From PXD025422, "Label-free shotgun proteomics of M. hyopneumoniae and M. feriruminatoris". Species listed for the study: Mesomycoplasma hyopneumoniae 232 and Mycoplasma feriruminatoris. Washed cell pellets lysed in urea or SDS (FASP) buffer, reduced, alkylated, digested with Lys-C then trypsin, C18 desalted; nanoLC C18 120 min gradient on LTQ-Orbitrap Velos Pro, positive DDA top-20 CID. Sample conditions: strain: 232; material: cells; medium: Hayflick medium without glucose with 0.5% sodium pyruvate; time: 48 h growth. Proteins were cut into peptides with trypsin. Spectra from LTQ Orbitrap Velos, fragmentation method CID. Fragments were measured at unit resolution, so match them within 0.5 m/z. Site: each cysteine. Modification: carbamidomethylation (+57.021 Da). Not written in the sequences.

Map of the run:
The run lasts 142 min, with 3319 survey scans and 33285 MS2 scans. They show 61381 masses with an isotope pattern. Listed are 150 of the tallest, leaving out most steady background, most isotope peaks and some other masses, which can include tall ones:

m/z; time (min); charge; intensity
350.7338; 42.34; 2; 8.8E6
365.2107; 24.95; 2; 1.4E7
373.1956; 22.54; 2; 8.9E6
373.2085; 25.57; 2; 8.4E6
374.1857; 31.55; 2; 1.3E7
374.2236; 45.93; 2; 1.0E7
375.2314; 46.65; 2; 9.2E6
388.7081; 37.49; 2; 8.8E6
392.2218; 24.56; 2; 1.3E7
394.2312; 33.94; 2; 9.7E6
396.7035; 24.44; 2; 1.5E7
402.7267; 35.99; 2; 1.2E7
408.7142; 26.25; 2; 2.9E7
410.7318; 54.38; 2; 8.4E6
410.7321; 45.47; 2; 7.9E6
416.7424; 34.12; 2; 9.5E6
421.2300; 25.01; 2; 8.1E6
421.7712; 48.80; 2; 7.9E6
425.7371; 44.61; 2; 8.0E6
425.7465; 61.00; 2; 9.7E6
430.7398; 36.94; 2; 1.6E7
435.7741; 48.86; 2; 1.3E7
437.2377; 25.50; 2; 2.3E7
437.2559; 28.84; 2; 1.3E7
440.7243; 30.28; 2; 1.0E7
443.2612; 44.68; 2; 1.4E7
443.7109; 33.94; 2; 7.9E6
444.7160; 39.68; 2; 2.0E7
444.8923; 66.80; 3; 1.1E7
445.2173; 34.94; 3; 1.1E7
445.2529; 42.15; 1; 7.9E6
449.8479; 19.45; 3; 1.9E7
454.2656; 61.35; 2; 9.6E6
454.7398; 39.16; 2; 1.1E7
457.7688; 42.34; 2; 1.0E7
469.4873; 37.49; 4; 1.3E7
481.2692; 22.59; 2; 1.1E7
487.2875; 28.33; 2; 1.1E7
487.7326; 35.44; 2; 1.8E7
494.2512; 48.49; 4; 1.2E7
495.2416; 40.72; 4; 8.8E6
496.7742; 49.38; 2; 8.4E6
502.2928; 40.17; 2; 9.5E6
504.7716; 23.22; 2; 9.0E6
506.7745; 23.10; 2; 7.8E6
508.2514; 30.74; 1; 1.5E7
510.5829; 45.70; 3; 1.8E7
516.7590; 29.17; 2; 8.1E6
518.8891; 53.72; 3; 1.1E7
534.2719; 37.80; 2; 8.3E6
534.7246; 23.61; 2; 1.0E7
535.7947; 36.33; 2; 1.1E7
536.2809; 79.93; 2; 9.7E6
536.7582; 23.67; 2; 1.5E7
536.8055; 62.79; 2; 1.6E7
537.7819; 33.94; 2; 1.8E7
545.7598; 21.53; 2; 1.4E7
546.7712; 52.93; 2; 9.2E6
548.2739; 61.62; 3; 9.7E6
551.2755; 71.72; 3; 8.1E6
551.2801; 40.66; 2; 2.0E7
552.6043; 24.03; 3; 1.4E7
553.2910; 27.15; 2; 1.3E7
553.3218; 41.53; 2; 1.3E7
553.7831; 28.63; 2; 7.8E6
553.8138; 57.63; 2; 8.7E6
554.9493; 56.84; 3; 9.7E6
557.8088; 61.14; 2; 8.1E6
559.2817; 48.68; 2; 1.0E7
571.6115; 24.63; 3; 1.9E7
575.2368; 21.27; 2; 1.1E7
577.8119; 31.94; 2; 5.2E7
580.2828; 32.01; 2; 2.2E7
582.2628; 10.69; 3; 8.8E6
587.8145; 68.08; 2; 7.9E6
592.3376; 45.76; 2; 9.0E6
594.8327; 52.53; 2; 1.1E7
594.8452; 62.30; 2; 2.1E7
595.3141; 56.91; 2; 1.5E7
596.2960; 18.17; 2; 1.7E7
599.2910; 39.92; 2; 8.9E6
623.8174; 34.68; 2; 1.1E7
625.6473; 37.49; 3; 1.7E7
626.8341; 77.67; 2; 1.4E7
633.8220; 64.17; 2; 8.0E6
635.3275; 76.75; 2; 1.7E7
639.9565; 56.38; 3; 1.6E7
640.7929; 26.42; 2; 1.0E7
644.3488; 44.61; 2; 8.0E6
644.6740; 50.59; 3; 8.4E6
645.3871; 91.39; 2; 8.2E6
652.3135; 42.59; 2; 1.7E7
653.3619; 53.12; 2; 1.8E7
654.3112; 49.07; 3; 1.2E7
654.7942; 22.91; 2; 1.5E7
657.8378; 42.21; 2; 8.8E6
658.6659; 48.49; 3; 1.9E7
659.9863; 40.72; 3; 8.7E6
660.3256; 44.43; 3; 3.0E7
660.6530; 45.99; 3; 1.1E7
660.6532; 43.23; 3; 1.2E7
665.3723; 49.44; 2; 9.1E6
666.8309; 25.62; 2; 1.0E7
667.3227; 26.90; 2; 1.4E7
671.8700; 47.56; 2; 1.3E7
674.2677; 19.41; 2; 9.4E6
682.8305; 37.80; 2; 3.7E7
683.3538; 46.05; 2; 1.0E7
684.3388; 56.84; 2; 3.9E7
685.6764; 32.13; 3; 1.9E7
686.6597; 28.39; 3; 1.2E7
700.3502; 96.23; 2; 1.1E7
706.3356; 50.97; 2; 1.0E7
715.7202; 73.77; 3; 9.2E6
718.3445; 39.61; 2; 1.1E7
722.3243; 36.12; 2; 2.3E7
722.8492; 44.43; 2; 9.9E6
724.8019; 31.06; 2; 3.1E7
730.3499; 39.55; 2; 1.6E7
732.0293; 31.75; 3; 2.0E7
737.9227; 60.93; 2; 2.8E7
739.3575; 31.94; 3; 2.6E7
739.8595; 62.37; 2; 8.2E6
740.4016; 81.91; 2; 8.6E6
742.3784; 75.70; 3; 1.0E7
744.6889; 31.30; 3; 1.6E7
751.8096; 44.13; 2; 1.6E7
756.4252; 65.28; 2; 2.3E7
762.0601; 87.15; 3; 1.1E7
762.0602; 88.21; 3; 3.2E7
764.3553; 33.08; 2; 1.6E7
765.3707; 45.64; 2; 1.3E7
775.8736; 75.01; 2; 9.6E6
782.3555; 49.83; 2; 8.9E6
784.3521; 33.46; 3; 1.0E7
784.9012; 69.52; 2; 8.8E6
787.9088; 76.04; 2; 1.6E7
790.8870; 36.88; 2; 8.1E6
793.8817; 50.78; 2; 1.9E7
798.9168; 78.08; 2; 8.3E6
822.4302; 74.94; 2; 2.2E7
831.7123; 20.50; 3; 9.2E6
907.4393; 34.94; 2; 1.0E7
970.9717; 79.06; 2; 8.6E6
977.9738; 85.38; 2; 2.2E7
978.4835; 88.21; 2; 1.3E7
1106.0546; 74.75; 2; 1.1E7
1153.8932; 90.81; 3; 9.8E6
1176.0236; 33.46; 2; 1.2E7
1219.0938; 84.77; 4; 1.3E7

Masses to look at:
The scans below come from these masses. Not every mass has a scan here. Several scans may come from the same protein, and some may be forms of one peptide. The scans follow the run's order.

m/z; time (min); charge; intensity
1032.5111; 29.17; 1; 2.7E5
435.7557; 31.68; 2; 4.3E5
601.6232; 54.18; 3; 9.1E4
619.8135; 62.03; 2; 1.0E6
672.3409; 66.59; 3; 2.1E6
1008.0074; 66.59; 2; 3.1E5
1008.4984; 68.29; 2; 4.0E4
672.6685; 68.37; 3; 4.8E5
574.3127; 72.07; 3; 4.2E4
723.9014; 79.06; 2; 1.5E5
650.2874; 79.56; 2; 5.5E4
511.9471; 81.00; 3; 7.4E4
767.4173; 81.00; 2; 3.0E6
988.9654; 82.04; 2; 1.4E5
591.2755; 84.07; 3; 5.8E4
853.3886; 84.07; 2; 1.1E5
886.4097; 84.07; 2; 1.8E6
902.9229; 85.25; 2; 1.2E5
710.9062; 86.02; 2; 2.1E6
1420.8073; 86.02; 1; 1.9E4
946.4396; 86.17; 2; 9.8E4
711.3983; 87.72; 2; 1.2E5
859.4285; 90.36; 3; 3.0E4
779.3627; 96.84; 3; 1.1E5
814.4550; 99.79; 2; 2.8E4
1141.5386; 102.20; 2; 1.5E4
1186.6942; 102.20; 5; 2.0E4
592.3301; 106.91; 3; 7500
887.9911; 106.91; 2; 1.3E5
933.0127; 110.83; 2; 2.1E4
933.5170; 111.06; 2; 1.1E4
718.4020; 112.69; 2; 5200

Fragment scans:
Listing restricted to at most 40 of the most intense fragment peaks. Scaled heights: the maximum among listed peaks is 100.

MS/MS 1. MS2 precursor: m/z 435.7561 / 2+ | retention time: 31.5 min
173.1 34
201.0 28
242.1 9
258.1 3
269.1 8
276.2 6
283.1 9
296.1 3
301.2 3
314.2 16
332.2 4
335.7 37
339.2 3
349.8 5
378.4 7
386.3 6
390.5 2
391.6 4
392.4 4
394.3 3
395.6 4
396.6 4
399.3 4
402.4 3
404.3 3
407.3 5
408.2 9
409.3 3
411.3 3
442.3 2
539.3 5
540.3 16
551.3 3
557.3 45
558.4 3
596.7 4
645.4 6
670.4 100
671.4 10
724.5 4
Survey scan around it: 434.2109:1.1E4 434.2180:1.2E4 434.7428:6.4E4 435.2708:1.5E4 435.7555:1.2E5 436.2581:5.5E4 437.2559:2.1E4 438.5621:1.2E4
Peptide candidates:
- SLIQPGQK: 0.98
Source protein: Thiol peroxidase, putative (tpx, Q601B9, Mesomycoplasma hyopneumoniae)
Ion assignments: 173.1 (a2) | 201.0 (b2) | 258.1 (y2-NH3) | 296.1 (b3-H2O) | 314.2 (b3) | 332.2 (y3) | 335.7 (y6^2) | 442.3 (b4) | 539.3 (b5) | 540.3 (y5-NH3) | 557.3 (y5) | 558.4 (y5+i) | 670.4 (y6) | 671.4 (y6+i) | 724.5 (b7)

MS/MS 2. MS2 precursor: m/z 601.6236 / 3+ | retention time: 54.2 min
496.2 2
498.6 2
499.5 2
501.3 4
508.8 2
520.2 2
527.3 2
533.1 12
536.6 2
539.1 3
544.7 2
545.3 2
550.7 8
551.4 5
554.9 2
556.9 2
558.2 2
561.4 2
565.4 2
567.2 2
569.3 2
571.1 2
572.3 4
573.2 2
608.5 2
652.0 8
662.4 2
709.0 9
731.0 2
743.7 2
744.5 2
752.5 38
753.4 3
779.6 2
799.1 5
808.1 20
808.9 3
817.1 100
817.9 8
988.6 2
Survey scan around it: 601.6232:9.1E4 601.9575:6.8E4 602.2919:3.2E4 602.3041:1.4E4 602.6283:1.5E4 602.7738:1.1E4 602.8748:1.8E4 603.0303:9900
Peptide candidates:
- AVESNSDVHDQIDFVK: 0.99
Source protein: Thiol peroxidase, putative (tpx, Q601B9, Mesomycoplasma hyopneumoniae)
Ion assignments: 550.7 (y9^2) | 608.5 (y10^2) | 652.0 (y11^2) | 709.0 (y12^2) | 752.5 (y13^2) | 779.6 (b14^2) | 808.1 (y14-H2O^2) | 817.1 (y14^2)

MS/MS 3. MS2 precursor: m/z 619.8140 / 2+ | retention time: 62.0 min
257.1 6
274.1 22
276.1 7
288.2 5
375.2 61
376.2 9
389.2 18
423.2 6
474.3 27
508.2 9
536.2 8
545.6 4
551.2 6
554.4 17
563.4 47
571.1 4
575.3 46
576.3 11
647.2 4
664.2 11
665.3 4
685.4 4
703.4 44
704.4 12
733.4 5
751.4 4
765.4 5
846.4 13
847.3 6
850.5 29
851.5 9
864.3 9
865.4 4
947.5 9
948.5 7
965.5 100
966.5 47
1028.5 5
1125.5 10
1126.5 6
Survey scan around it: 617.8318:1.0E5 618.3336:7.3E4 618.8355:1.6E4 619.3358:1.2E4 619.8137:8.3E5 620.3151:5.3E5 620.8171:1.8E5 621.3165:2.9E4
Peptide candidates:
- ICDFQTVSIR: 0.99
Source protein: Thiol peroxidase, putative (tpx, Q601B9, Mesomycoplasma hyopneumoniae)
Ion assignments: 257.1 (b2-NH3) | 274.1 (b2) | 375.2 (y3) | 376.2 (y3+i) | 389.2 (b3) | 474.3 (y4) | 508.2 (a4) | 536.2 (b4) | 554.4 (y9-H2O^2) | 563.4 (y9^2) | 575.3 (y5) | 576.3 (y5+i) | 647.2 (b5-NH3) | 664.2 (b5) | 665.3 (b5+i) | 685.4 (y6-H2O) | 703.4 (y6) | 704.4 (y6+i) | 765.4 (b6) | 846.4 (b7-H2O) | 850.5 (y7) | 851.5 (y7+i) | 864.3 (b7) | 865.4 (b7+i) | 947.5 (y8-H2O) | 965.5 (y8) | 966.5 (y8+i) | 1125.5 (y9) | 1126.5 (y9+i)

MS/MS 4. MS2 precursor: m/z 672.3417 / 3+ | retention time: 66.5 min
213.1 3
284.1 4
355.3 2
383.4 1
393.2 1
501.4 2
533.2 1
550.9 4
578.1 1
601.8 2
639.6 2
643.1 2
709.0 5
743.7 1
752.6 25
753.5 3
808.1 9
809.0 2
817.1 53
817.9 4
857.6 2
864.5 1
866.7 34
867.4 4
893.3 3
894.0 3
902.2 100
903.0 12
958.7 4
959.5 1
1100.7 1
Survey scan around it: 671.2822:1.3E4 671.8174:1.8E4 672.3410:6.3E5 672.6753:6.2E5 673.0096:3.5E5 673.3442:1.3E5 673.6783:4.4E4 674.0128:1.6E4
Relative to scan 2, the neutral mass is about 212.15 Da heavier. Shared peaks include that scan's y9^2, y12^2, y13^2 and y14^2.
Peptide candidates:
- VLAVESNSDVHDQIDFVK: 0.99
Source protein: Thiol peroxidase, putative (tpx, Q601B9, Mesomycoplasma hyopneumoniae)
Ion assignments: 213.1 (b2) | 284.1 (b3) | 550.9 (y9^2) | 639.6 (y17^3) | 709.0 (y12^2) | 752.6 (y13^2) | 808.1 (y14-H2O^2) | 817.1 (y14^2) | 866.7 (y15^2) | 902.2 (y16^2) | 958.7 (y17^2)

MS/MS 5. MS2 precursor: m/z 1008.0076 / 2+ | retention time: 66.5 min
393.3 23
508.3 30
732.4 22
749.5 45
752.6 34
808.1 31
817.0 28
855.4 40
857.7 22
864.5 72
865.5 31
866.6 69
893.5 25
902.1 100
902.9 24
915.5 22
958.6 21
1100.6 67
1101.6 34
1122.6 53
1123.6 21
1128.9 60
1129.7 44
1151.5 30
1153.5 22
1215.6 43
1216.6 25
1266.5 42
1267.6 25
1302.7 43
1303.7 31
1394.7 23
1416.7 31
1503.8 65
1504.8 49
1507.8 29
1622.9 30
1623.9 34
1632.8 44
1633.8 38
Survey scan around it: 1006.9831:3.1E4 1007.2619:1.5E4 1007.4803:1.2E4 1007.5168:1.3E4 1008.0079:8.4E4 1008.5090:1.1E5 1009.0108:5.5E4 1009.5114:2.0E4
Same neutral mass as scan 4, in a different charge state and at about the same time. Shared peaks include scan 4's y13^2, y14^2, y15^2, y16^2 and y17^2.
Peptide candidates:
- VLAVESNSDVHDQIDFVK: 0.99
Source protein: Thiol peroxidase, putative (tpx, Q601B9, Mesomycoplasma hyopneumoniae)
Ion assignments: 393.3 (y3) | 508.3 (y4) | 732.4 (y6-NH3) | 749.5 (y6) | 752.6 (y13^2) | 817.0 (y14^2) | 864.5 (y7) | 865.5 (y7+i) | 866.6 (y15^2) | 902.1 (y16^2) | 915.5 (b9) | 958.6 (y17^2) | 1100.6 (y9) | 1101.6 (y9+i) | 1151.5 (b11) | 1215.6 (y10) | 1216.6 (y10+i) | 1266.5 (b12) | 1267.6 (b12+i) | 1302.7 (y11) | 1303.7 (y11+i) | 1394.7 (b13) | 1416.7 (y12) | 1503.8 (y13) | 1504.8 (y13+i) | 1507.8 (b14) | 1622.9 (b15) | 1623.9 (b15+i) | 1632.8 (y14) | 1633.8 (y14+i)

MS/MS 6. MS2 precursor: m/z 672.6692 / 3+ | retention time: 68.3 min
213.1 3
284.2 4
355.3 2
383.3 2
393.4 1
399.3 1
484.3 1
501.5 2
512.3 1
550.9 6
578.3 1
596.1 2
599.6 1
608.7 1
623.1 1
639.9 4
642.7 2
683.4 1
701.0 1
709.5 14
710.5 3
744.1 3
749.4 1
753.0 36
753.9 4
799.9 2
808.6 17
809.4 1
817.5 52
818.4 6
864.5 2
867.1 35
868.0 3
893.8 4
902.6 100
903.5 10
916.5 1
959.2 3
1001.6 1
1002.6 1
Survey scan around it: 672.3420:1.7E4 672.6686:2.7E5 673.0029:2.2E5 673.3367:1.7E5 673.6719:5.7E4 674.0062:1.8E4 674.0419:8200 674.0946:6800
Relative to scan 4, this peptide measures about 0.98 Da heavier. Shared peaks include scan 4's b3, y9^2, y12^2, y13^2, y14^2, y15^2, y16^2 and y17^3.
Peptide candidates:
- VLAVESN[+0.9840]SDVHDQIDFVK: 0.90
Source protein: Thiol peroxidase, putative (tpx, Q601B9, Mesomycoplasma hyopneumoniae)
Ion assignments: 213.1 (b2) | 284.2 (b3) | 355.3 (a4) | 550.9 (y9^2) | 639.9 (y17^3) | 642.7 (y11-H2O^2) | 709.5 (y12^2) | 744.1 (y13-H2O^2) | 753.0 (y13^2) | 808.6 (y14-H2O^2) | 817.5 (y14^2) | 867.1 (y15^2) | 902.6 (y16^2) | 959.2 (y17^2)

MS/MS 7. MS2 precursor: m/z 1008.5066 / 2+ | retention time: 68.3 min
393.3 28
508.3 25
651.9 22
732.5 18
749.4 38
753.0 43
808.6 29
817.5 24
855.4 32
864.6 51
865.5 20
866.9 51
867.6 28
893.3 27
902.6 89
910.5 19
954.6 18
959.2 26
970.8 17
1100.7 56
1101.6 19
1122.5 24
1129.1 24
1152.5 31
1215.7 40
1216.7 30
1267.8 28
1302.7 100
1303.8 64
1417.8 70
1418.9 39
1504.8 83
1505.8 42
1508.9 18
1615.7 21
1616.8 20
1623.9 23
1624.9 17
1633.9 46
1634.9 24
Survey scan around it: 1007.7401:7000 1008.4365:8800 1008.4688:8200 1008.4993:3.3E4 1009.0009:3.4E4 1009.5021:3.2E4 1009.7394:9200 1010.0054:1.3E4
Same neutral mass as scan 6, at another charge and at about the same time. Recurring here: scan 6's y13^2, y14^2, y15^2, y16^2 and y17^2.
Peptide candidates:
- VLAVESN[+0.9840]SDVHDQIDFVK: 0.95
Source protein: Thiol peroxidase, putative (tpx, Q601B9, Mesomycoplasma hyopneumoniae)
Ion assignments: 393.3 (y3) | 508.3 (y4) | 651.9 (y11^2) | 732.5 (y6-NH3) | 749.4 (y6) | 753.0 (y13^2) | 808.6 (y14-H2O^2) | 817.5 (y14^2) | 864.6 (y7) | 865.5 (y7+i) | 866.9 (y15^2) | 902.6 (y16^2) | 959.2 (y17^2) | 1100.7 (y9) | 1101.6 (y9+i) | 1215.7 (y10) | 1216.7 (y10+i) | 1267.8 (b12) | 1302.7 (y11) | 1303.8 (y11+i) | 1417.8 (y12) | 1418.9 (y12+i) | 1504.8 (y13) | 1505.8 (y13+i) | 1508.9 (b14) | 1623.9 (b15) | 1624.9 (b15+i) | 1633.9 (y14) | 1634.9 (y14+i)

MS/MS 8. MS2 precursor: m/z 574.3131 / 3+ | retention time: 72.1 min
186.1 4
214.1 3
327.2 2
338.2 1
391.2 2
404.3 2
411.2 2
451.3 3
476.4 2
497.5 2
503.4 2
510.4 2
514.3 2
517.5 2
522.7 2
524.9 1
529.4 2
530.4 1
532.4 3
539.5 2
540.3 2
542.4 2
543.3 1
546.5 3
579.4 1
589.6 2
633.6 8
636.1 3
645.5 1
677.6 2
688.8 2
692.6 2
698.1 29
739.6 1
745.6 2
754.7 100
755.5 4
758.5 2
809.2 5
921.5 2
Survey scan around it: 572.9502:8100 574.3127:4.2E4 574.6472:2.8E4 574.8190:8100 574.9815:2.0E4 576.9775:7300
Peptide candidates:
- NVIESSREELILYR: 0.99
Source protein: Uncharacterized protein (mhp583, Q5ZZX4, Mesomycoplasma hyopneumoniae)
Ion assignments: 186.1 (a2) | 214.1 (b2) | 327.2 (b3) | 451.3 (y3) | 503.4 (y12^3) | 522.7 (b9^2) | 633.6 (y10^2) | 636.1 (b11^2) | 692.6 (b12^2) | 698.1 (y11^2) | 745.6 (y12-H2O^2) | 754.7 (y12^2)

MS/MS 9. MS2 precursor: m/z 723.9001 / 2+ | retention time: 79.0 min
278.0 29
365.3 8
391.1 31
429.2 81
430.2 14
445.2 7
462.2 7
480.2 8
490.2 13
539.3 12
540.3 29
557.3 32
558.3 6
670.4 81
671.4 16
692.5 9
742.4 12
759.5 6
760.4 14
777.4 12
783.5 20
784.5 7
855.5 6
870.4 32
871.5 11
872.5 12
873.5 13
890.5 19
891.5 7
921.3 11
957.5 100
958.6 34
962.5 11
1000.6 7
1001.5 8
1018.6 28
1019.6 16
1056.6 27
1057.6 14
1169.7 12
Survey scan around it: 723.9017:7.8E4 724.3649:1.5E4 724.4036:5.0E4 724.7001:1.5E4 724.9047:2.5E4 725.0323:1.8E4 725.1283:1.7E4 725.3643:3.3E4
Relative to scan 1, this peptide measures about 576.29 Da heavier. Recurring here: scan 1's y5 and y6. Moved by the same mass: that scan's b2 to 777.4 (b7 here), b3 to 890.5 (b8 here), b4 to 1018.6 (b9 here).
Peptide candidates:
- YNLVSSLIQPGQK: 0.99
Source protein: Thiol peroxidase, putative (tpx, Q601B9, Mesomycoplasma hyopneumoniae)
Ion assignments: 278.0 (b2) | 391.1 (b3) | 429.2 (y4) | 430.2 (y4+i) | 462.2 (a4) | 490.2 (b4) | 539.3 (y5-H2O) | 540.3 (y5-NH3) | 557.3 (y5) | 558.3 (y5+i) | 670.4 (y6) | 671.4 (y6+i) | 759.5 (b7-H2O) | 760.4 (b7-NH3) | 777.4 (b7) | 783.5 (y7) | 784.5 (y7+i) | 870.4 (y8) | 871.5 (y8+i) | 872.5 (b8-H2O) | 873.5 (b8-NH3) | 890.5 (b8) | 891.5 (b8+i) | 957.5 (y9) | 958.6 (y9+i) | 1000.6 (b9-H2O) | 1001.5 (b9-NH3) | 1018.6 (b9) | 1019.6 (b9+i) | 1056.6 (y10) | 1057.6 (y10+i) | 1169.7 (y11)

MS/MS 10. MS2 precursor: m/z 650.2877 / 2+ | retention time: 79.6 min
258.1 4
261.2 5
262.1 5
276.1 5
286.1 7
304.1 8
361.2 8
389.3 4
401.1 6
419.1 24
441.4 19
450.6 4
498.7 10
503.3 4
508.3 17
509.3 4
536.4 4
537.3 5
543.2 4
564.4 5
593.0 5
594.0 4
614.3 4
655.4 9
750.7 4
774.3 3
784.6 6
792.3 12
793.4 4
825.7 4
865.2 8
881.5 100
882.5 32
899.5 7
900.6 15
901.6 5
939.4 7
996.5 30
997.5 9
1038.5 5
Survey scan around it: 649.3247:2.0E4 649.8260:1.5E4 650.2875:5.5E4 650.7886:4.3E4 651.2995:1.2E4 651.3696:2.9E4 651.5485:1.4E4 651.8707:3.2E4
Peptide candidates:
- DGMDPEFFVSR: 0.99
Source protein: Uncharacterized protein (mhp583, Q5ZZX4, Mesomycoplasma hyopneumoniae)
Ion assignments: 262.1 (y2) | 276.1 (a3) | 286.1 (b3-H2O) | 304.1 (b3) | 361.2 (y3) | 401.1 (b4-H2O) | 419.1 (b4) | 441.4 (y7^2) | 498.7 (y8^2) | 508.3 (y4) | 509.3 (y4+i) | 564.4 (y9^2) | 655.4 (y5) | 774.3 (b7-H2O) | 784.6 (y6) | 792.3 (b7) | 793.4 (b7+i) | 881.5 (y7) | 882.5 (y7+i) | 939.4 (b8) | 996.5 (y8) | 997.5 (y8+i) | 1038.5 (b9)

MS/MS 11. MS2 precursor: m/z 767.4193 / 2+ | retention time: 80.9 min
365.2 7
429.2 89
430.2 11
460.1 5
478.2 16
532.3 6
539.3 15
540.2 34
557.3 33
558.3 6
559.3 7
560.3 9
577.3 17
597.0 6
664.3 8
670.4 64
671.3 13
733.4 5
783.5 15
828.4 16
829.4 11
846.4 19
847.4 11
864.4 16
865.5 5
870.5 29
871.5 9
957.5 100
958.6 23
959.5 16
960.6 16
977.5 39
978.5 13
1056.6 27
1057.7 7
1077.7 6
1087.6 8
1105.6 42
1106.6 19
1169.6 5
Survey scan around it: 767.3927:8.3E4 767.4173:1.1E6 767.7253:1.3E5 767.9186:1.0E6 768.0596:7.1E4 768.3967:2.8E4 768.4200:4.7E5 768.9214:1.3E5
Relative to scan 9, this peptide measures about 87.04 Da heavier. Shared peaks include that scan's y4, y5, y6, y7, y8, y9, y10 and y11. Shifted by that mass: scan 9's b2 to 365.2 (b3 here), b3 to 478.2 (b4 here), b4 to 577.3 (b5 here), b7 to 864.4 (b8 here), b8 to 977.5 (b9 here).
Peptide candidates:
- SYNLVSSLIQPGQK: 0.99
Source protein: Thiol peroxidase, putative (tpx, Q601B9, Mesomycoplasma hyopneumoniae)
Ion assignments: 365.2 (b3) | 429.2 (y4) | 430.2 (y4+i) | 460.1 (b4-H2O) | 478.2 (b4) | 539.3 (y5-H2O) | 540.2 (y5-NH3) | 557.3 (y5) | 558.3 (y5+i) | 559.3 (b5-H2O) | 560.3 (b5-NH3) | 577.3 (b5) | 664.3 (b6) | 670.4 (y6) | 671.3 (y6+i) | 733.4 (b7-H2O) | 783.5 (y7) | 846.4 (b8-H2O) | 864.4 (b8) | 865.5 (b8+i) | 870.5 (y8) | 871.5 (y8+i) | 957.5 (y9) | 958.6 (y9+i) | 977.5 (b9) | 978.5 (b9+i) | 1056.6 (y10) | 1057.7 (y10+i) | 1077.7 (a10) | 1087.6 (b10-H2O) | 1105.6 (b10) | 1106.6 (b10+i) | 1169.6 (y11)

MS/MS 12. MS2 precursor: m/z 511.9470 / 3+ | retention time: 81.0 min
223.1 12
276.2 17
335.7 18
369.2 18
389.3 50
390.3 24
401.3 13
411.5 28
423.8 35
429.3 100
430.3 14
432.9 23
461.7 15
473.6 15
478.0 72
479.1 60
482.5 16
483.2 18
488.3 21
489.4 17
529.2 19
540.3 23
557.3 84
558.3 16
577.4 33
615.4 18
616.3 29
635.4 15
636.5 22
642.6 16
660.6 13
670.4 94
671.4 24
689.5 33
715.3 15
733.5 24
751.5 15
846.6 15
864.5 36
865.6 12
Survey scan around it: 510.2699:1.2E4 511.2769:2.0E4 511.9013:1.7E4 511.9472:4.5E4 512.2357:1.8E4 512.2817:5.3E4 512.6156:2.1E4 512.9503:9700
Same neutral mass as scan 11, at another charge and at about the same time. Recurring here: that scan's b5, b8, y4, y5 and y6.
Peptide candidates:
- SYNLVSSLIQPGQK: 0.99
Source protein: Thiol peroxidase, putative (tpx, Q601B9, Mesomycoplasma hyopneumoniae)
Ion assignments: 223.1 (a2) | 335.7 (y6^2) | 423.8 (b8-H2O^2) | 429.3 (y4) | 430.3 (y4+i) | 432.9 (b8^2) | 540.3 (y5-NH3) | 557.3 (y5) | 558.3 (y5+i) | 577.4 (b5) | 642.6 (y12^2) | 670.4 (y6) | 671.4 (y6+i) | 751.5 (b7) | 864.5 (b8) | 865.6 (b8+i)

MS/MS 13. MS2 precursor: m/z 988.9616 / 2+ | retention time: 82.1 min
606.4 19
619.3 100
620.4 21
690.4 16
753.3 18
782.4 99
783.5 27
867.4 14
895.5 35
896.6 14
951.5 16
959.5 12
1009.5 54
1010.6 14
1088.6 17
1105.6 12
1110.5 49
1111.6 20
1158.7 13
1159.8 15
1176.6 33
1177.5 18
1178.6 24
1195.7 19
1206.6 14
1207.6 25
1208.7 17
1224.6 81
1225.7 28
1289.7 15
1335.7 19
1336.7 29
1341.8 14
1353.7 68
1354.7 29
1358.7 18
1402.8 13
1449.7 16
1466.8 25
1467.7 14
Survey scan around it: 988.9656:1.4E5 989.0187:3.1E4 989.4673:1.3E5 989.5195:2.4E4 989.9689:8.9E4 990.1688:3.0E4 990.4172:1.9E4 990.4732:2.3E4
Peptide candidates:
- FTDFLENTNLYSQQEK: 0.99
Source protein: Uncharacterized protein (mhp583, Q5ZZX4, Mesomycoplasma hyopneumoniae)
Ion assignments: 606.4 (b5-H2O) | 619.3 (y5) | 620.4 (y5+i) | 753.3 (b6) | 782.4 (y6) | 783.5 (y6+i) | 867.4 (b7) | 895.5 (y7) | 896.6 (y7+i) | 951.5 (b8-NH3) | 1009.5 (y8) | 1010.6 (y8+i) | 1110.5 (y9) | 1111.6 (y9+i) | 1178.6 (b10-NH3) | 1195.7 (b10) | 1206.6 (y10-H2O) | 1207.6 (y10-NH3) | 1208.7 (y10-NH3+i) | 1224.6 (y10) | 1225.7 (y10+i) | 1335.7 (y11-H2O) | 1336.7 (y11-NH3) | 1353.7 (y11) | 1354.7 (y11+i) | 1358.7 (b11) | 1449.7 (y12-NH3) | 1466.8 (y12) | 1467.7 (y12+i)

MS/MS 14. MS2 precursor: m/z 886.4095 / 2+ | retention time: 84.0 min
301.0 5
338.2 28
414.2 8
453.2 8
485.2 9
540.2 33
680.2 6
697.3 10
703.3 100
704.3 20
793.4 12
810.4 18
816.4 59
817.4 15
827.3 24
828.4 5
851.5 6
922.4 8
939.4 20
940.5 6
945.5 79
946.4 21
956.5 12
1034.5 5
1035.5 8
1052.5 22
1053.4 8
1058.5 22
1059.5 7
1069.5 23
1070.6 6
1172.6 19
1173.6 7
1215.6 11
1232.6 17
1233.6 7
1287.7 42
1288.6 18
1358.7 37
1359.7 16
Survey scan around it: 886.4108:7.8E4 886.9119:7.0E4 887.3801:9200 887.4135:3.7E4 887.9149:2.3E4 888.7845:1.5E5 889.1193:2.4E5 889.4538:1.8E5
Peptide candidates:
- DANLADNLEIYSDYR: 0.99
Source protein: Thiol peroxidase, putative (tpx, Q601B9, Mesomycoplasma hyopneumoniae)
Ion assignments: 301.0 (b3) | 338.2 (y2) | 414.2 (b4) | 453.2 (y3) | 485.2 (b5) | 540.2 (y4) | 697.3 (b7-NH3) | 703.3 (y5) | 704.3 (y5+i) | 793.4 (y13^2) | 810.4 (b8-NH3) | 816.4 (y6) | 817.4 (y6+i) | 827.3 (b8) | 828.4 (b8+i) | 939.4 (b9-NH3) | 940.5 (b9-NH3+i) | 945.5 (y7) | 946.4 (y7+i) | 956.5 (b9) | 1052.5 (b10-NH3) | 1053.4 (b10-NH3+i) | 1058.5 (y8) | 1059.5 (y8+i) | 1069.5 (b10) | 1070.6 (b10+i) | 1172.6 (y9) | 1173.6 (y9+i) | 1215.6 (b11-NH3) | 1232.6 (b11) | 1233.6 (b11+i) | 1287.7 (y10) | 1288.6 (y10+i) | 1358.7 (y11) | 1359.7 (y11+i)

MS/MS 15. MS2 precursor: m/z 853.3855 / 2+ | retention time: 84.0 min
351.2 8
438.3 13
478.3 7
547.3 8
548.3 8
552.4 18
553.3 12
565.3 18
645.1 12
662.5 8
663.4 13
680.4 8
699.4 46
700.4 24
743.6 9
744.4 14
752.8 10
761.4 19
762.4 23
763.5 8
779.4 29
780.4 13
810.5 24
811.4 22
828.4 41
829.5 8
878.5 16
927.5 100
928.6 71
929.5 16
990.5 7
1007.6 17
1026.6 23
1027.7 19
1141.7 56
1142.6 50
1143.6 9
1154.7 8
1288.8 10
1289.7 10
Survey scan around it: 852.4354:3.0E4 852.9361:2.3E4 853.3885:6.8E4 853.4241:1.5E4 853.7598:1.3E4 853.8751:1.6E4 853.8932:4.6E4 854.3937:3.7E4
Peptide candidates:
- SDTNFDVVEFNSFGK: 0.99
Source protein: Thiol peroxidase, putative (tpx, Q601B9, Mesomycoplasma hyopneumoniae)
Ion assignments: 351.2 (y3) | 438.3 (y4) | 547.3 (b5-H2O) | 548.3 (b5-NH3) | 552.4 (y5) | 565.3 (b5) | 645.1 (y11^2) | 662.5 (b6-H2O) | 663.4 (b6-NH3) | 680.4 (b6) | 699.4 (y6) | 700.4 (y6+i) | 743.6 (y13-H2O^2) | 752.8 (y13^2) | 761.4 (b7-H2O) | 762.4 (b7-NH3) | 763.5 (b7-NH3+i) | 779.4 (b7) | 780.4 (b7+i) | 828.4 (y7) | 829.5 (y7+i) | 878.5 (b8) | 927.5 (y8) | 928.6 (y8+i) | 990.5 (b9-NH3) | 1007.6 (b9) | 1026.6 (y9) | 1141.7 (y10) | 1142.6 (y10+i) | 1154.7 (b10) | 1288.8 (y11)

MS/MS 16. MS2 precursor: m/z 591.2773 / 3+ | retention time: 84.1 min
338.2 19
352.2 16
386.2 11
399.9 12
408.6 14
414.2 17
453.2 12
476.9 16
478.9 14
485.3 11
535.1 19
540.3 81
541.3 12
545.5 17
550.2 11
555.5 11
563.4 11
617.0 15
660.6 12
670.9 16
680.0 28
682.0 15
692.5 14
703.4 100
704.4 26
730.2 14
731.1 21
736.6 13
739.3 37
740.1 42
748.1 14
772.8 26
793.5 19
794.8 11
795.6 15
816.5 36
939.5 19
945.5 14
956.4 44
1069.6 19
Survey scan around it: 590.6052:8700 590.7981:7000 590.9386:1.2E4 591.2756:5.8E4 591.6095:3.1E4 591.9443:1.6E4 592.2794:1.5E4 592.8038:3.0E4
Same neutral mass as scan 14, at another charge and at about the same time. Shared peaks include that scan's b10, y2, y3, y4, y5, y6, y7 and y13^2.
Peptide candidates:
- DANLADNLEIYSDYR: 0.99
Source protein: Thiol peroxidase, putative (tpx, Q601B9, Mesomycoplasma hyopneumoniae)
Ion assignments: 338.2 (y2) | 352.2 (y5^2) | 386.2 (a4) | 414.2 (b4 or b8^2) | 453.2 (y3) | 478.9 (b9^2) | 485.3 (b5) | 540.3 (y4) | 541.3 (y4+i) | 617.0 (b11^2) | 660.6 (b12^2) | 680.0 (y11^2) | 703.4 (y5) | 704.4 (y5+i) | 736.6 (y12^2) | 793.5 (y13^2) | 816.5 (y6) | 939.5 (b9-NH3) | 945.5 (y7) | 956.4 (b9) | 1069.6 (b10)

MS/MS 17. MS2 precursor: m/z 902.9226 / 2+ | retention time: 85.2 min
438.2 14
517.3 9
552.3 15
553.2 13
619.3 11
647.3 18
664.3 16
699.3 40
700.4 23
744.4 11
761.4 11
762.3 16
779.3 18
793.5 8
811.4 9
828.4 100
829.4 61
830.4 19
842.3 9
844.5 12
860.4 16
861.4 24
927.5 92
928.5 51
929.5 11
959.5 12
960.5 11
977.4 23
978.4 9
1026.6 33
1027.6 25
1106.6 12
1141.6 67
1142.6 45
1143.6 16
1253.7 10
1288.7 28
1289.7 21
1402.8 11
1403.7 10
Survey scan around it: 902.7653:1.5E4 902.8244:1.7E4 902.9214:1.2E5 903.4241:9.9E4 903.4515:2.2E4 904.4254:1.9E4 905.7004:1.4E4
Compared with scan 15, this peptide measures about 99.07 Da heavier. Shared peaks include that scan's y4, y5, y6, y7, y8, y9, y10 and y11. Moved by the same mass: scan 15's b5 to 664.3 (b6 here), b6 to 779.3 (b7 here), b8 to 977.4 (b9 here), b9 to 1106.6 (b10 here), b10 to 1253.7 (b11 here).
Peptide candidates:
- VSDTNFDVVEFNSFGK: 0.99
Source protein: Thiol peroxidase, putative (tpx, Q601B9, Mesomycoplasma hyopneumoniae)
Ion assignments: 438.2 (y4) | 517.3 (b5) | 552.3 (y5) | 647.3 (b6-NH3) | 664.3 (b6) | 699.3 (y6) | 700.4 (y6+i) | 761.4 (b7-H2O) | 762.3 (b7-NH3) | 779.3 (b7) | 811.4 (y7-NH3) | 828.4 (y7) | 829.4 (y7+i) | 844.5 (y15-H2O^2) | 860.4 (b8-H2O) | 861.4 (b8-NH3) | 927.5 (y8) | 928.5 (y8+i) | 959.5 (b9-H2O) | 977.4 (b9) | 978.4 (b9+i) | 1026.6 (y9) | 1027.6 (y9+i) | 1106.6 (b10) | 1141.6 (y10) | 1142.6 (y10+i) | 1253.7 (b11) | 1288.7 (y11) | 1289.7 (y11+i) | 1402.8 (y12) | 1403.7 (y12+i)

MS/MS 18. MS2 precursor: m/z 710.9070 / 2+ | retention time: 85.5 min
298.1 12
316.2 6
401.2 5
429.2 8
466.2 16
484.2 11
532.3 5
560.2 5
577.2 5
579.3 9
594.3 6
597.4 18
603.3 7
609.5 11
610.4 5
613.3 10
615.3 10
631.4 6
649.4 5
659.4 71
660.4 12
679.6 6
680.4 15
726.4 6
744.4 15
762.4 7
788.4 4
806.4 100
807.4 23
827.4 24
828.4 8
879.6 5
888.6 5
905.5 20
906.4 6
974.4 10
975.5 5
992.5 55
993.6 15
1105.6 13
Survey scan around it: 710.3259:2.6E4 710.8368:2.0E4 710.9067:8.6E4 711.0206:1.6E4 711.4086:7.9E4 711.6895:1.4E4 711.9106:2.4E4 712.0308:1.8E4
Peptide candidates:
- TTLISVFPSINTK: 0.99
Source protein: Thiol peroxidase, putative (tpx, Q601B9, Mesomycoplasma hyopneumoniae)
Ion assignments: 298.1 (b3-H2O) | 316.2 (b3) | 401.2 (a4) | 429.2 (b4) | 597.4 (b6-H2O) | 615.3 (b6) | 659.4 (y6) | 660.4 (y6+i) | 744.4 (b7-H2O) | 762.4 (b7) | 788.4 (y7-H2O) | 806.4 (y7) | 807.4 (y7+i) | 888.6 (y8-NH3) | 905.5 (y8) | 906.4 (y8+i) | 992.5 (y9) | 993.6 (y9+i) | 1105.6 (y10)

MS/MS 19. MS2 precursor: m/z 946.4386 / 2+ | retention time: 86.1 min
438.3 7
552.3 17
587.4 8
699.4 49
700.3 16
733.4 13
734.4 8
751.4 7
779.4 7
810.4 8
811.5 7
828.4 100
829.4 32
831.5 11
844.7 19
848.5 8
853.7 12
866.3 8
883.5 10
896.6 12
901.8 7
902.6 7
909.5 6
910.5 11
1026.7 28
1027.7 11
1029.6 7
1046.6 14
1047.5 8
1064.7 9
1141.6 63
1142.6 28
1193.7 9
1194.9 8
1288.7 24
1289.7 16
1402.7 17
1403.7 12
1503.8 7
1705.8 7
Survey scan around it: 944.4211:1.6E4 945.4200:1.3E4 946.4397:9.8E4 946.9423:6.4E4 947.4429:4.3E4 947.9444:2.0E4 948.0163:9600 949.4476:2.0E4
Against scan 17, this peptide measures about 87.03 Da heavier. Recurring here: scan 17's y4, y5, y6, y7, y9, y10, y11 and y12. Shifted by that mass: scan 17's b6 to 751.4 (b7 here), b7 to 866.3 (b8 here), b9 to 1064.7 (b10 here), b10 to 1193.7 (b11 here).
Peptide candidates:
- SVSDTNFDVVEFNSFGK: 0.99
Source protein: Thiol peroxidase, putative (tpx, Q601B9, Mesomycoplasma hyopneumoniae)
Ion assignments: 438.3 (y4) | 552.3 (y5) | 587.4 (b6-NH3) | 699.4 (y6) | 700.3 (y6+i) | 733.4 (b7-H2O) | 751.4 (b7) | 810.4 (y7-H2O) | 828.4 (y7) | 829.4 (y7+i) | 844.7 (y15-H2O^2) | 848.5 (b8-H2O) | 853.7 (y15^2) | 866.3 (b8) | 909.5 (y8-H2O) | 910.5 (y8-NH3) | 1026.7 (y9) | 1027.7 (y9+i) | 1046.6 (b10-H2O) | 1064.7 (b10) | 1141.6 (y10) | 1142.6 (y10+i) | 1193.7 (b11) | 1194.9 (b11+i) | 1288.7 (y11) | 1289.7 (y11+i) | 1402.7 (y12) | 1403.7 (y12+i) | 1503.8 (y13) | 1705.8 (y15)

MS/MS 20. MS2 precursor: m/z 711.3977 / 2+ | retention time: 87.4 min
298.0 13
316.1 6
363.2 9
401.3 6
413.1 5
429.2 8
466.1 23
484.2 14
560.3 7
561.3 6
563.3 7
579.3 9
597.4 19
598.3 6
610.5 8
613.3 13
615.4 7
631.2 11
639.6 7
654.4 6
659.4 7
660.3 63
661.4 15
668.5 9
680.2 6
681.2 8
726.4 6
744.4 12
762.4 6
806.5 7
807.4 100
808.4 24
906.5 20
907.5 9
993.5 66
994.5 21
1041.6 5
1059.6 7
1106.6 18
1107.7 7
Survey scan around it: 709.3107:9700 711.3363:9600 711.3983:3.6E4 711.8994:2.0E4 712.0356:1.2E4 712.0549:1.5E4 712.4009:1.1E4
Against scan 18, this peptide measures about 0.98 Da heavier. The peaks in common include that scan's b3, b4, b6 and b7.
Peptide candidates:
- TTLISVFPSIN[+0.9840]TK: 0.95
Source protein: Thiol peroxidase, putative (tpx, Q601B9, Mesomycoplasma hyopneumoniae)
Ion assignments: 298.0 (b3-H2O) | 316.1 (b3) | 363.2 (y3) | 401.3 (a4) | 429.2 (b4) | 563.3 (y5) | 597.4 (b6-H2O) | 598.3 (b6-H2O+i) | 610.5 (y11^2) | 615.4 (b6) | 660.3 (y6) | 661.4 (y6+i) | 744.4 (b7-H2O) | 762.4 (b7) | 807.4 (y7) | 808.4 (y7+i) | 906.5 (y8) | 907.5 (y8+i) | 993.5 (y9) | 994.5 (y9+i) | 1041.6 (b10-H2O) | 1059.6 (b10) | 1106.6 (y10) | 1107.7 (y10+i)

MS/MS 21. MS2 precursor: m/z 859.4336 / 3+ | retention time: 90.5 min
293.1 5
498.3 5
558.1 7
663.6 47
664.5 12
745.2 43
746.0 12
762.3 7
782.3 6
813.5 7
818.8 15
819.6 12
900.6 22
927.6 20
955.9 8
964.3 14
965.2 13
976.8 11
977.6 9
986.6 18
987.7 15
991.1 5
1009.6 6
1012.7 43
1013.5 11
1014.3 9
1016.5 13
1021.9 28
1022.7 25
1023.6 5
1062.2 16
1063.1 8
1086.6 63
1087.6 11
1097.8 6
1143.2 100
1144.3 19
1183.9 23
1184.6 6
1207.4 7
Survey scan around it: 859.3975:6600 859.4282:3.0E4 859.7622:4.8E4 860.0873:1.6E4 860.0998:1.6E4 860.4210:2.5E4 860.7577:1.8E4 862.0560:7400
Peptide candidates:
- YEIEDQYFYPNKPDYLILPR: 0.90
Source protein: Uncharacterized protein (mhp583, Q5ZZX4, Mesomycoplasma hyopneumoniae)
Ion assignments: 293.1 (b2) | 498.3 (y4) | 558.1 (y9^2) | 663.6 (y11^2) | 745.2 (y12^2) | 762.3 (y18^3) | 818.8 (y13^2) | 964.3 (y15^2) | 986.6 (y8) | 1012.7 (y16-H2O^2) | 1021.9 (y16^2) | 1097.8 (y9-NH3) | 1207.4 (y19^2)

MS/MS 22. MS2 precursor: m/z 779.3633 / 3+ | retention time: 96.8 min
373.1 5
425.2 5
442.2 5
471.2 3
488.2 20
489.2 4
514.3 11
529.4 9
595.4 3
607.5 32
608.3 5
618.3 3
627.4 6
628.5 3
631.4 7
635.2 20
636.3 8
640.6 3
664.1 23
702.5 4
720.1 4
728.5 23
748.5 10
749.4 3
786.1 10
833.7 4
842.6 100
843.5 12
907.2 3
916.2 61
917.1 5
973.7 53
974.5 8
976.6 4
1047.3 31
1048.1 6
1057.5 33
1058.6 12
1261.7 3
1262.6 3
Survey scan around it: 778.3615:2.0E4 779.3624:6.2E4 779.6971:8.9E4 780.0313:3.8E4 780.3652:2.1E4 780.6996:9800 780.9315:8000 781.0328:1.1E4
Peptide candidates:
- ENFDFIDELRPSYDLYDGK: 0.99
Source protein: Uncharacterized protein (mhp583, Q5ZZX4, Mesomycoplasma hyopneumoniae)
Ion assignments: 373.1 (b3-H2O) | 488.2 (b4-H2O) | 529.4 (y9^2) | 595.4 (y5) | 607.5 (y10^2) | 631.4 (b10-H2O^2) | 635.2 (b5-H2O) | 636.3 (b5-H2O+i) | 640.6 (b10^2) | 664.1 (y11^2) | 728.5 (y12^2) | 748.5 (b6-H2O) | 749.4 (b6-H2O+i) | 786.1 (y13^2) | 842.6 (y14^2) | 916.2 (y15^2) | 973.7 (y16^2) | 1047.3 (y17^2) | 1057.5 (y9) | 1058.6 (y9+i) | 1261.7 (b10-H2O) | 1262.6 (b10-H2O+i)

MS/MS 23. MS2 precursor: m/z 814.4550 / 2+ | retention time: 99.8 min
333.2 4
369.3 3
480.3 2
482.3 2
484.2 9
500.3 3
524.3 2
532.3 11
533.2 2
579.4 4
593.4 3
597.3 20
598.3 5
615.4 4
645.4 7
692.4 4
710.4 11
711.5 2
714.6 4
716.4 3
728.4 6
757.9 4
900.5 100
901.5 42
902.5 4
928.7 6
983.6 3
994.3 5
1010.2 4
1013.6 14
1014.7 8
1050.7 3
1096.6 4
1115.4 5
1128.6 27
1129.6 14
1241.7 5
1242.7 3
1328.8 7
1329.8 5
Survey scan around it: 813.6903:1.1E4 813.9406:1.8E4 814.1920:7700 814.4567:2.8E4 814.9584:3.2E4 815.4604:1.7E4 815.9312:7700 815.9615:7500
Peptide candidates:
- ISVSLDLPSAIAQWK: 0.99
Source protein: Thiol peroxidase, putative (tpx, Q601B9, Mesomycoplasma hyopneumoniae)
Ion assignments: 333.2 (y2) | 369.3 (b4-H2O) | 482.3 (b5-H2O) | 500.3 (b5) | 532.3 (y4) | 533.2 (y4+i) | 597.3 (b6-H2O) | 615.4 (b6) | 645.4 (y5) | 710.4 (b7-H2O) | 711.5 (b7-H2O+i) | 714.6 (y13^2) | 716.4 (y6) | 728.4 (b7) | 757.9 (y14^2) | 900.5 (y8) | 901.5 (y8+i) | 983.6 (b10) | 1013.6 (y9) | 1014.7 (y9+i) | 1096.6 (b11) | 1128.6 (y10) | 1129.6 (y10+i) | 1241.7 (y11) | 1242.7 (y11+i) | 1328.8 (y12) | 1329.8 (y12+i)

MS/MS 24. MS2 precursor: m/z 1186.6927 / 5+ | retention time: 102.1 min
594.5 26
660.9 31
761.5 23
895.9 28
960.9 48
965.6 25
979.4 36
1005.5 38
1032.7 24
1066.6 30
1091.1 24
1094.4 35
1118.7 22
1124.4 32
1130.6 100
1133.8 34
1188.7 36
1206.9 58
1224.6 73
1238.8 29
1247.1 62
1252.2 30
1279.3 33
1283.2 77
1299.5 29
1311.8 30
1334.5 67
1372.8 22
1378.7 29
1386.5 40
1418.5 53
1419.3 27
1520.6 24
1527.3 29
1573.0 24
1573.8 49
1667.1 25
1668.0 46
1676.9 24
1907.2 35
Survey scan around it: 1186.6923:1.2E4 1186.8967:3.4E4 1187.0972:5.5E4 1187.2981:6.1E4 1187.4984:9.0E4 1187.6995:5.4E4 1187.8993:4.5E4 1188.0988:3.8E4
Peptide candidates: none found

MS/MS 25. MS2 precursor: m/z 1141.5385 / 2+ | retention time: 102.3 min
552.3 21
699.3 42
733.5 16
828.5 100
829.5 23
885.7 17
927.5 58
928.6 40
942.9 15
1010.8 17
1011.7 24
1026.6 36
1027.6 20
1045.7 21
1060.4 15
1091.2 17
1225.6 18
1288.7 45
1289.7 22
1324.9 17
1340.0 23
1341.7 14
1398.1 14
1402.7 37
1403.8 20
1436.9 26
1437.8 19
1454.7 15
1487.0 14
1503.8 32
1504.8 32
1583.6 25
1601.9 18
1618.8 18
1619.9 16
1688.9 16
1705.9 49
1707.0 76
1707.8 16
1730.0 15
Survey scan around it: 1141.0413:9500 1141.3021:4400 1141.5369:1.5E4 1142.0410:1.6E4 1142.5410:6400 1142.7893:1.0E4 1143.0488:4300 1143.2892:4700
Peptide candidates:
- LEFSVSDTNFDVVEFNSFGK at M+1: 0.70
- LEFSVSDTN[+0.9840]FDVVEFNSFGK: 0.25
Source protein: Thiol peroxidase, putative (tpx, Q601B9, Mesomycoplasma hyopneumoniae)
Ion assignments, assuming the first: 552.3 (y5) | 699.3 (y6) | 828.5 (y7) | 829.5 (y7+i) | 927.5 (y8) | 928.6 (y8+i) | 1026.6 (y9) | 1027.6 (y9+i) | 1288.7 (y11) | 1289.7 (y11+i) | 1402.7 (y12) | 1403.8 (y12+i) | 1503.8 (y13) | 1504.8 (y13+i) | 1618.8 (y14) | 1619.9 (y14+i) | 1688.9 (y15-NH3) | 1705.9 (y15)

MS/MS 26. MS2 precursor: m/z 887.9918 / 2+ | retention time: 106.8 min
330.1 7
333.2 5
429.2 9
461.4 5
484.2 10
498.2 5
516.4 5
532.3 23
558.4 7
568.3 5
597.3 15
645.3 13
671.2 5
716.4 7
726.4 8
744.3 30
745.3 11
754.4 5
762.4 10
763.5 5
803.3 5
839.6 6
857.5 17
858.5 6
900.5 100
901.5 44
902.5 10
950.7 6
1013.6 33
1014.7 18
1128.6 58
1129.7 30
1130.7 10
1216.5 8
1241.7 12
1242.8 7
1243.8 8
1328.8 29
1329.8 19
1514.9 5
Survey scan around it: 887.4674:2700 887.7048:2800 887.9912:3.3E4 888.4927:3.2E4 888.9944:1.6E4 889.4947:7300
Relative to scan 23, this peptide measures about 147.07 Da heavier. Recurring here: that scan's y4, y5, y6, y8, y9, y10, y11 and y12. Moved by the same mass: scan 23's b6 to 762.4 (b7 here), b10 to 1130.7 (b11 here), b11 to 1243.8 (b12 here).
Peptide candidates:
- FISVSLDLPSAIAQWK: 0.99
Source protein: Thiol peroxidase, putative (tpx, Q601B9, Mesomycoplasma hyopneumoniae)
Ion assignments: 330.1 (b3-H2O) | 333.2 (y2) | 429.2 (b4-H2O) | 461.4 (y3) | 516.4 (b5-H2O) | 532.3 (y4) | 645.3 (y5) | 716.4 (y6) | 744.3 (b7-H2O) | 745.3 (b7-H2O+i) | 762.4 (b7) | 763.5 (b7+i) | 803.3 (y7) | 857.5 (b8-H2O) | 858.5 (b8-H2O+i) | 900.5 (y8) | 901.5 (y8+i) | 1013.6 (y9) | 1014.7 (y9+i) | 1128.6 (y10) | 1129.7 (y10+i) | 1130.7 (b11) | 1241.7 (y11) | 1242.8 (y11+i) | 1243.8 (b12) | 1328.8 (y12) | 1329.8 (y12+i) | 1514.9 (y14)

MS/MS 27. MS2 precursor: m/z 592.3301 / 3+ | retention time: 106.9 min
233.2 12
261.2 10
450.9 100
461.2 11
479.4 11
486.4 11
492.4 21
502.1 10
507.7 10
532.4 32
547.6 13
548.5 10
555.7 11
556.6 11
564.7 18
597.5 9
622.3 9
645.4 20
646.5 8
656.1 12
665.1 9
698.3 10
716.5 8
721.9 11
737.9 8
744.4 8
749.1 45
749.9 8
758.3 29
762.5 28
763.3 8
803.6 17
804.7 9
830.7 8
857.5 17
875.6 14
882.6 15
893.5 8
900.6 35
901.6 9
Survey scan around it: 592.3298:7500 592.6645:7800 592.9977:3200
Same neutral mass as scan 26, in a different charge state and at about the same time. Shared peaks include scan 26's b7, y4, y5, y6, y7 and y8.
Peptide candidates:
- FISVSLDLPSAIAQWK: 0.99
Source protein: Thiol peroxidase, putative (tpx, Q601B9, Mesomycoplasma hyopneumoniae)
Ion assignments: 233.2 (a2) | 261.2 (b2) | 450.9 (y8^2) | 507.7 (y9^2) | 532.4 (y4) | 622.3 (b12^2) | 645.4 (y5) | 646.5 (y5+i) | 656.1 (y12-H2O^2) | 665.1 (y12^2) | 716.5 (y6) | 721.9 (b14^2) | 744.4 (b7-H2O) | 749.1 (y14-H2O^2) | 758.3 (y14^2) | 762.5 (b7) | 803.6 (y7) | 804.7 (y7+i) | 857.5 (b8-H2O) | 875.6 (b8) | 882.6 (y8-H2O) | 900.6 (y8) | 901.6 (y8+i)

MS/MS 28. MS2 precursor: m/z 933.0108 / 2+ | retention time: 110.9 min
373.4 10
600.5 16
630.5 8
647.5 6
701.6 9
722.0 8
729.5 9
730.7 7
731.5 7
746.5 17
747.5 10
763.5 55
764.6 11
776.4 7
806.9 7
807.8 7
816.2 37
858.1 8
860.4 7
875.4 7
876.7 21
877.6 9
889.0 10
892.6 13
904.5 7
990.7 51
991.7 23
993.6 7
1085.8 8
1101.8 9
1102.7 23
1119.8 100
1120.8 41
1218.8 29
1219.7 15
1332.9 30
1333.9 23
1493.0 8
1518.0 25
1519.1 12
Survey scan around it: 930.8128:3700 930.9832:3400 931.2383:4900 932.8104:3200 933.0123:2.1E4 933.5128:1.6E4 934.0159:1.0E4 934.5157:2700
Peptide candidates:
- AYLGQNVENIYNLLLK: 0.99
Source protein: Uncharacterized protein (mhp583, Q5ZZX4, Mesomycoplasma hyopneumoniae)
Ion assignments: 373.4 (y3) | 600.5 (y5) | 630.5 (b6-NH3) | 647.5 (b6) | 722.0 (y12-H2O^2) | 729.5 (b7-NH3) | 746.5 (b7 or y6-NH3) | 763.5 (y6) | 764.6 (y6+i) | 816.2 (y14^2) | 875.4 (b8) | 876.7 (y7) | 877.6 (y7+i) | 990.7 (y8) | 991.7 (y8+i) | 1101.8 (y9-H2O) | 1102.7 (b10) | 1119.8 (y9) | 1120.8 (y9+i) | 1218.8 (y10) | 1219.7 (y10+i) | 1332.9 (y11) | 1333.9 (y11+i) | 1518.0 (y13) | 1519.1 (y13+i)

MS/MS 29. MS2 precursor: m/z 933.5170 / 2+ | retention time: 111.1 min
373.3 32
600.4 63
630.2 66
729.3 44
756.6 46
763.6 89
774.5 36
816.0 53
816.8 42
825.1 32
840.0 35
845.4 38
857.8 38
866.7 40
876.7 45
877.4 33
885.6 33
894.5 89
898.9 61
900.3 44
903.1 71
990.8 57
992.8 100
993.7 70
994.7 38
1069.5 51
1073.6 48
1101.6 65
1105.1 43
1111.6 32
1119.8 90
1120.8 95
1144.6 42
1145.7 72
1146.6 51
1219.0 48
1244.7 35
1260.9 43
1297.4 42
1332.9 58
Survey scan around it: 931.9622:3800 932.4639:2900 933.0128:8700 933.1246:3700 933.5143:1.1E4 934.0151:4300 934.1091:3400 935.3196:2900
Peptide candidates:
- AYLGQNVENIYNLLLK at M+1: 0.99
Source protein: Uncharacterized protein (mhp583, Q5ZZX4, Mesomycoplasma hyopneumoniae)
Ion assignments: 373.3 (y3) | 600.4 (y5) | 763.6 (y6) | 876.7 (y7) | 990.8 (y8) | 1119.8 (y9) | 1219.0 (y10) | 1332.9 (y11)

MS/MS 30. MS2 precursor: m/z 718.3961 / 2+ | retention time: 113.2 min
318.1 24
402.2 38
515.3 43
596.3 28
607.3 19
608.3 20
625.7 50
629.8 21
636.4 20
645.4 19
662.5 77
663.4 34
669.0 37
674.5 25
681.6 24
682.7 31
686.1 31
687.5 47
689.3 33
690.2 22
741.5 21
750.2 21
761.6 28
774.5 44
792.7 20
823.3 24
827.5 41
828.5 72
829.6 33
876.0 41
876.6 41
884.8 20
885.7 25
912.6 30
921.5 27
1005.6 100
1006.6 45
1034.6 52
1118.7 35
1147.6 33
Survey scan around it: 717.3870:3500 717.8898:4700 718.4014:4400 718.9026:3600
Peptide candidates:
- GFLIEDVFLLNR: 0.90
Source protein: Thiol peroxidase, putative (tpx, Q601B9, Mesomycoplasma hyopneumoniae)
Ion assignments: 318.1 (b3) | 402.2 (y3) | 515.3 (y4) | 645.4 (y5-NH3) | 662.5 (y5) | 663.4 (y5+i) | 761.6 (y6) | 774.5 (b7) | 876.6 (y7) | 921.5 (b8) | 1005.6 (y8) | 1006.6 (y8+i) | 1034.6 (b9) | 1118.7 (y9) | 1147.6 (b10)

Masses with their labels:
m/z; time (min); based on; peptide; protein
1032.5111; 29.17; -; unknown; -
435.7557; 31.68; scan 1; SLIQPGQK; tpx
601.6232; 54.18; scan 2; AVESNSDVHDQIDFVK; tpx
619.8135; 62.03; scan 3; ICDFQTVSIR; tpx
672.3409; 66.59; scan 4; VLAVESNSDVHDQIDFVK; tpx
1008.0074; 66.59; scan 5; VLAVESNSDVHDQIDFVK; tpx
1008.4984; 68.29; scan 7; VLAVESN[+0.9840]SDVHDQIDFVK; tpx
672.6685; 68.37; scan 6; VLAVESN[+0.9840]SDVHDQIDFVK; tpx
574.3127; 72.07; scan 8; NVIESSREELILYR; mhp583
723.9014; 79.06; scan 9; YNLVSSLIQPGQK; tpx
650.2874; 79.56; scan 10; DGMDPEFFVSR; mhp583
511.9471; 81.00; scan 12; SYNLVSSLIQPGQK; tpx
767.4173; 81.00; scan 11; SYNLVSSLIQPGQK; tpx
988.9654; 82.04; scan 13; FTDFLENTNLYSQQEK; mhp583
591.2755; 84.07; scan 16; DANLADNLEIYSDYR; tpx
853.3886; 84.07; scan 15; SDTNFDVVEFNSFGK; tpx
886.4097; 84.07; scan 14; DANLADNLEIYSDYR; tpx
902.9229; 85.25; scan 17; VSDTNFDVVEFNSFGK; tpx
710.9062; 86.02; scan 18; TTLISVFPSINTK; tpx
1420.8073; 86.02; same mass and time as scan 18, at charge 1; TTLISVFPSINTK; tpx
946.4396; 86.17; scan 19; SVSDTNFDVVEFNSFGK; tpx
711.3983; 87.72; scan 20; TTLISVFPSIN[+0.9840]TK; tpx
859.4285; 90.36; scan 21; YEIEDQYFYPNKPDYLILPR; mhp583
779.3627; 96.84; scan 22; ENFDFIDELRPSYDLYDGK; mhp583
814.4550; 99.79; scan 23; ISVSLDLPSAIAQWK; tpx
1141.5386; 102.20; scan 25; LEFSVSDTNFDVVEFNSFGK at M+1 (uncertain); tpx
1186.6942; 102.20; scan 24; unknown; -
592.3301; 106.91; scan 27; FISVSLDLPSAIAQWK; tpx
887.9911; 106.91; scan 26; FISVSLDLPSAIAQWK; tpx
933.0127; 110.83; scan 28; AYLGQNVENIYNLLLK; mhp583
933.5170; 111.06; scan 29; AYLGQNVENIYNLLLK at M+1; mhp583
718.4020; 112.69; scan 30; GFLIEDVFLLNR; tpx

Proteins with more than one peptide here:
- Scans 1, 2, 3, 4, 5, 6, 7, 9, 11, 12, 14, 15, 16, 17, 18, 19, 20, 23, 25, 26, 27 and 30: 15 peptides of Thiol peroxidase, putative (tpx, Q601B9, Mesomycoplasma hyopneumoniae). These scans cover residues 9-65, 76-106, 115-126 and 137-154 of its 163 residues.
- Scans 8, 10, 13, 21, 22, 28 and 29: 6 peptides of Uncharacterized protein (mhp583, Q5ZZX4, Mesomycoplasma hyopneumoniae). These scans cover residues 128-146, 235-250, 350-369, 480-490, 500-513 and 530-545 of its 589 residues.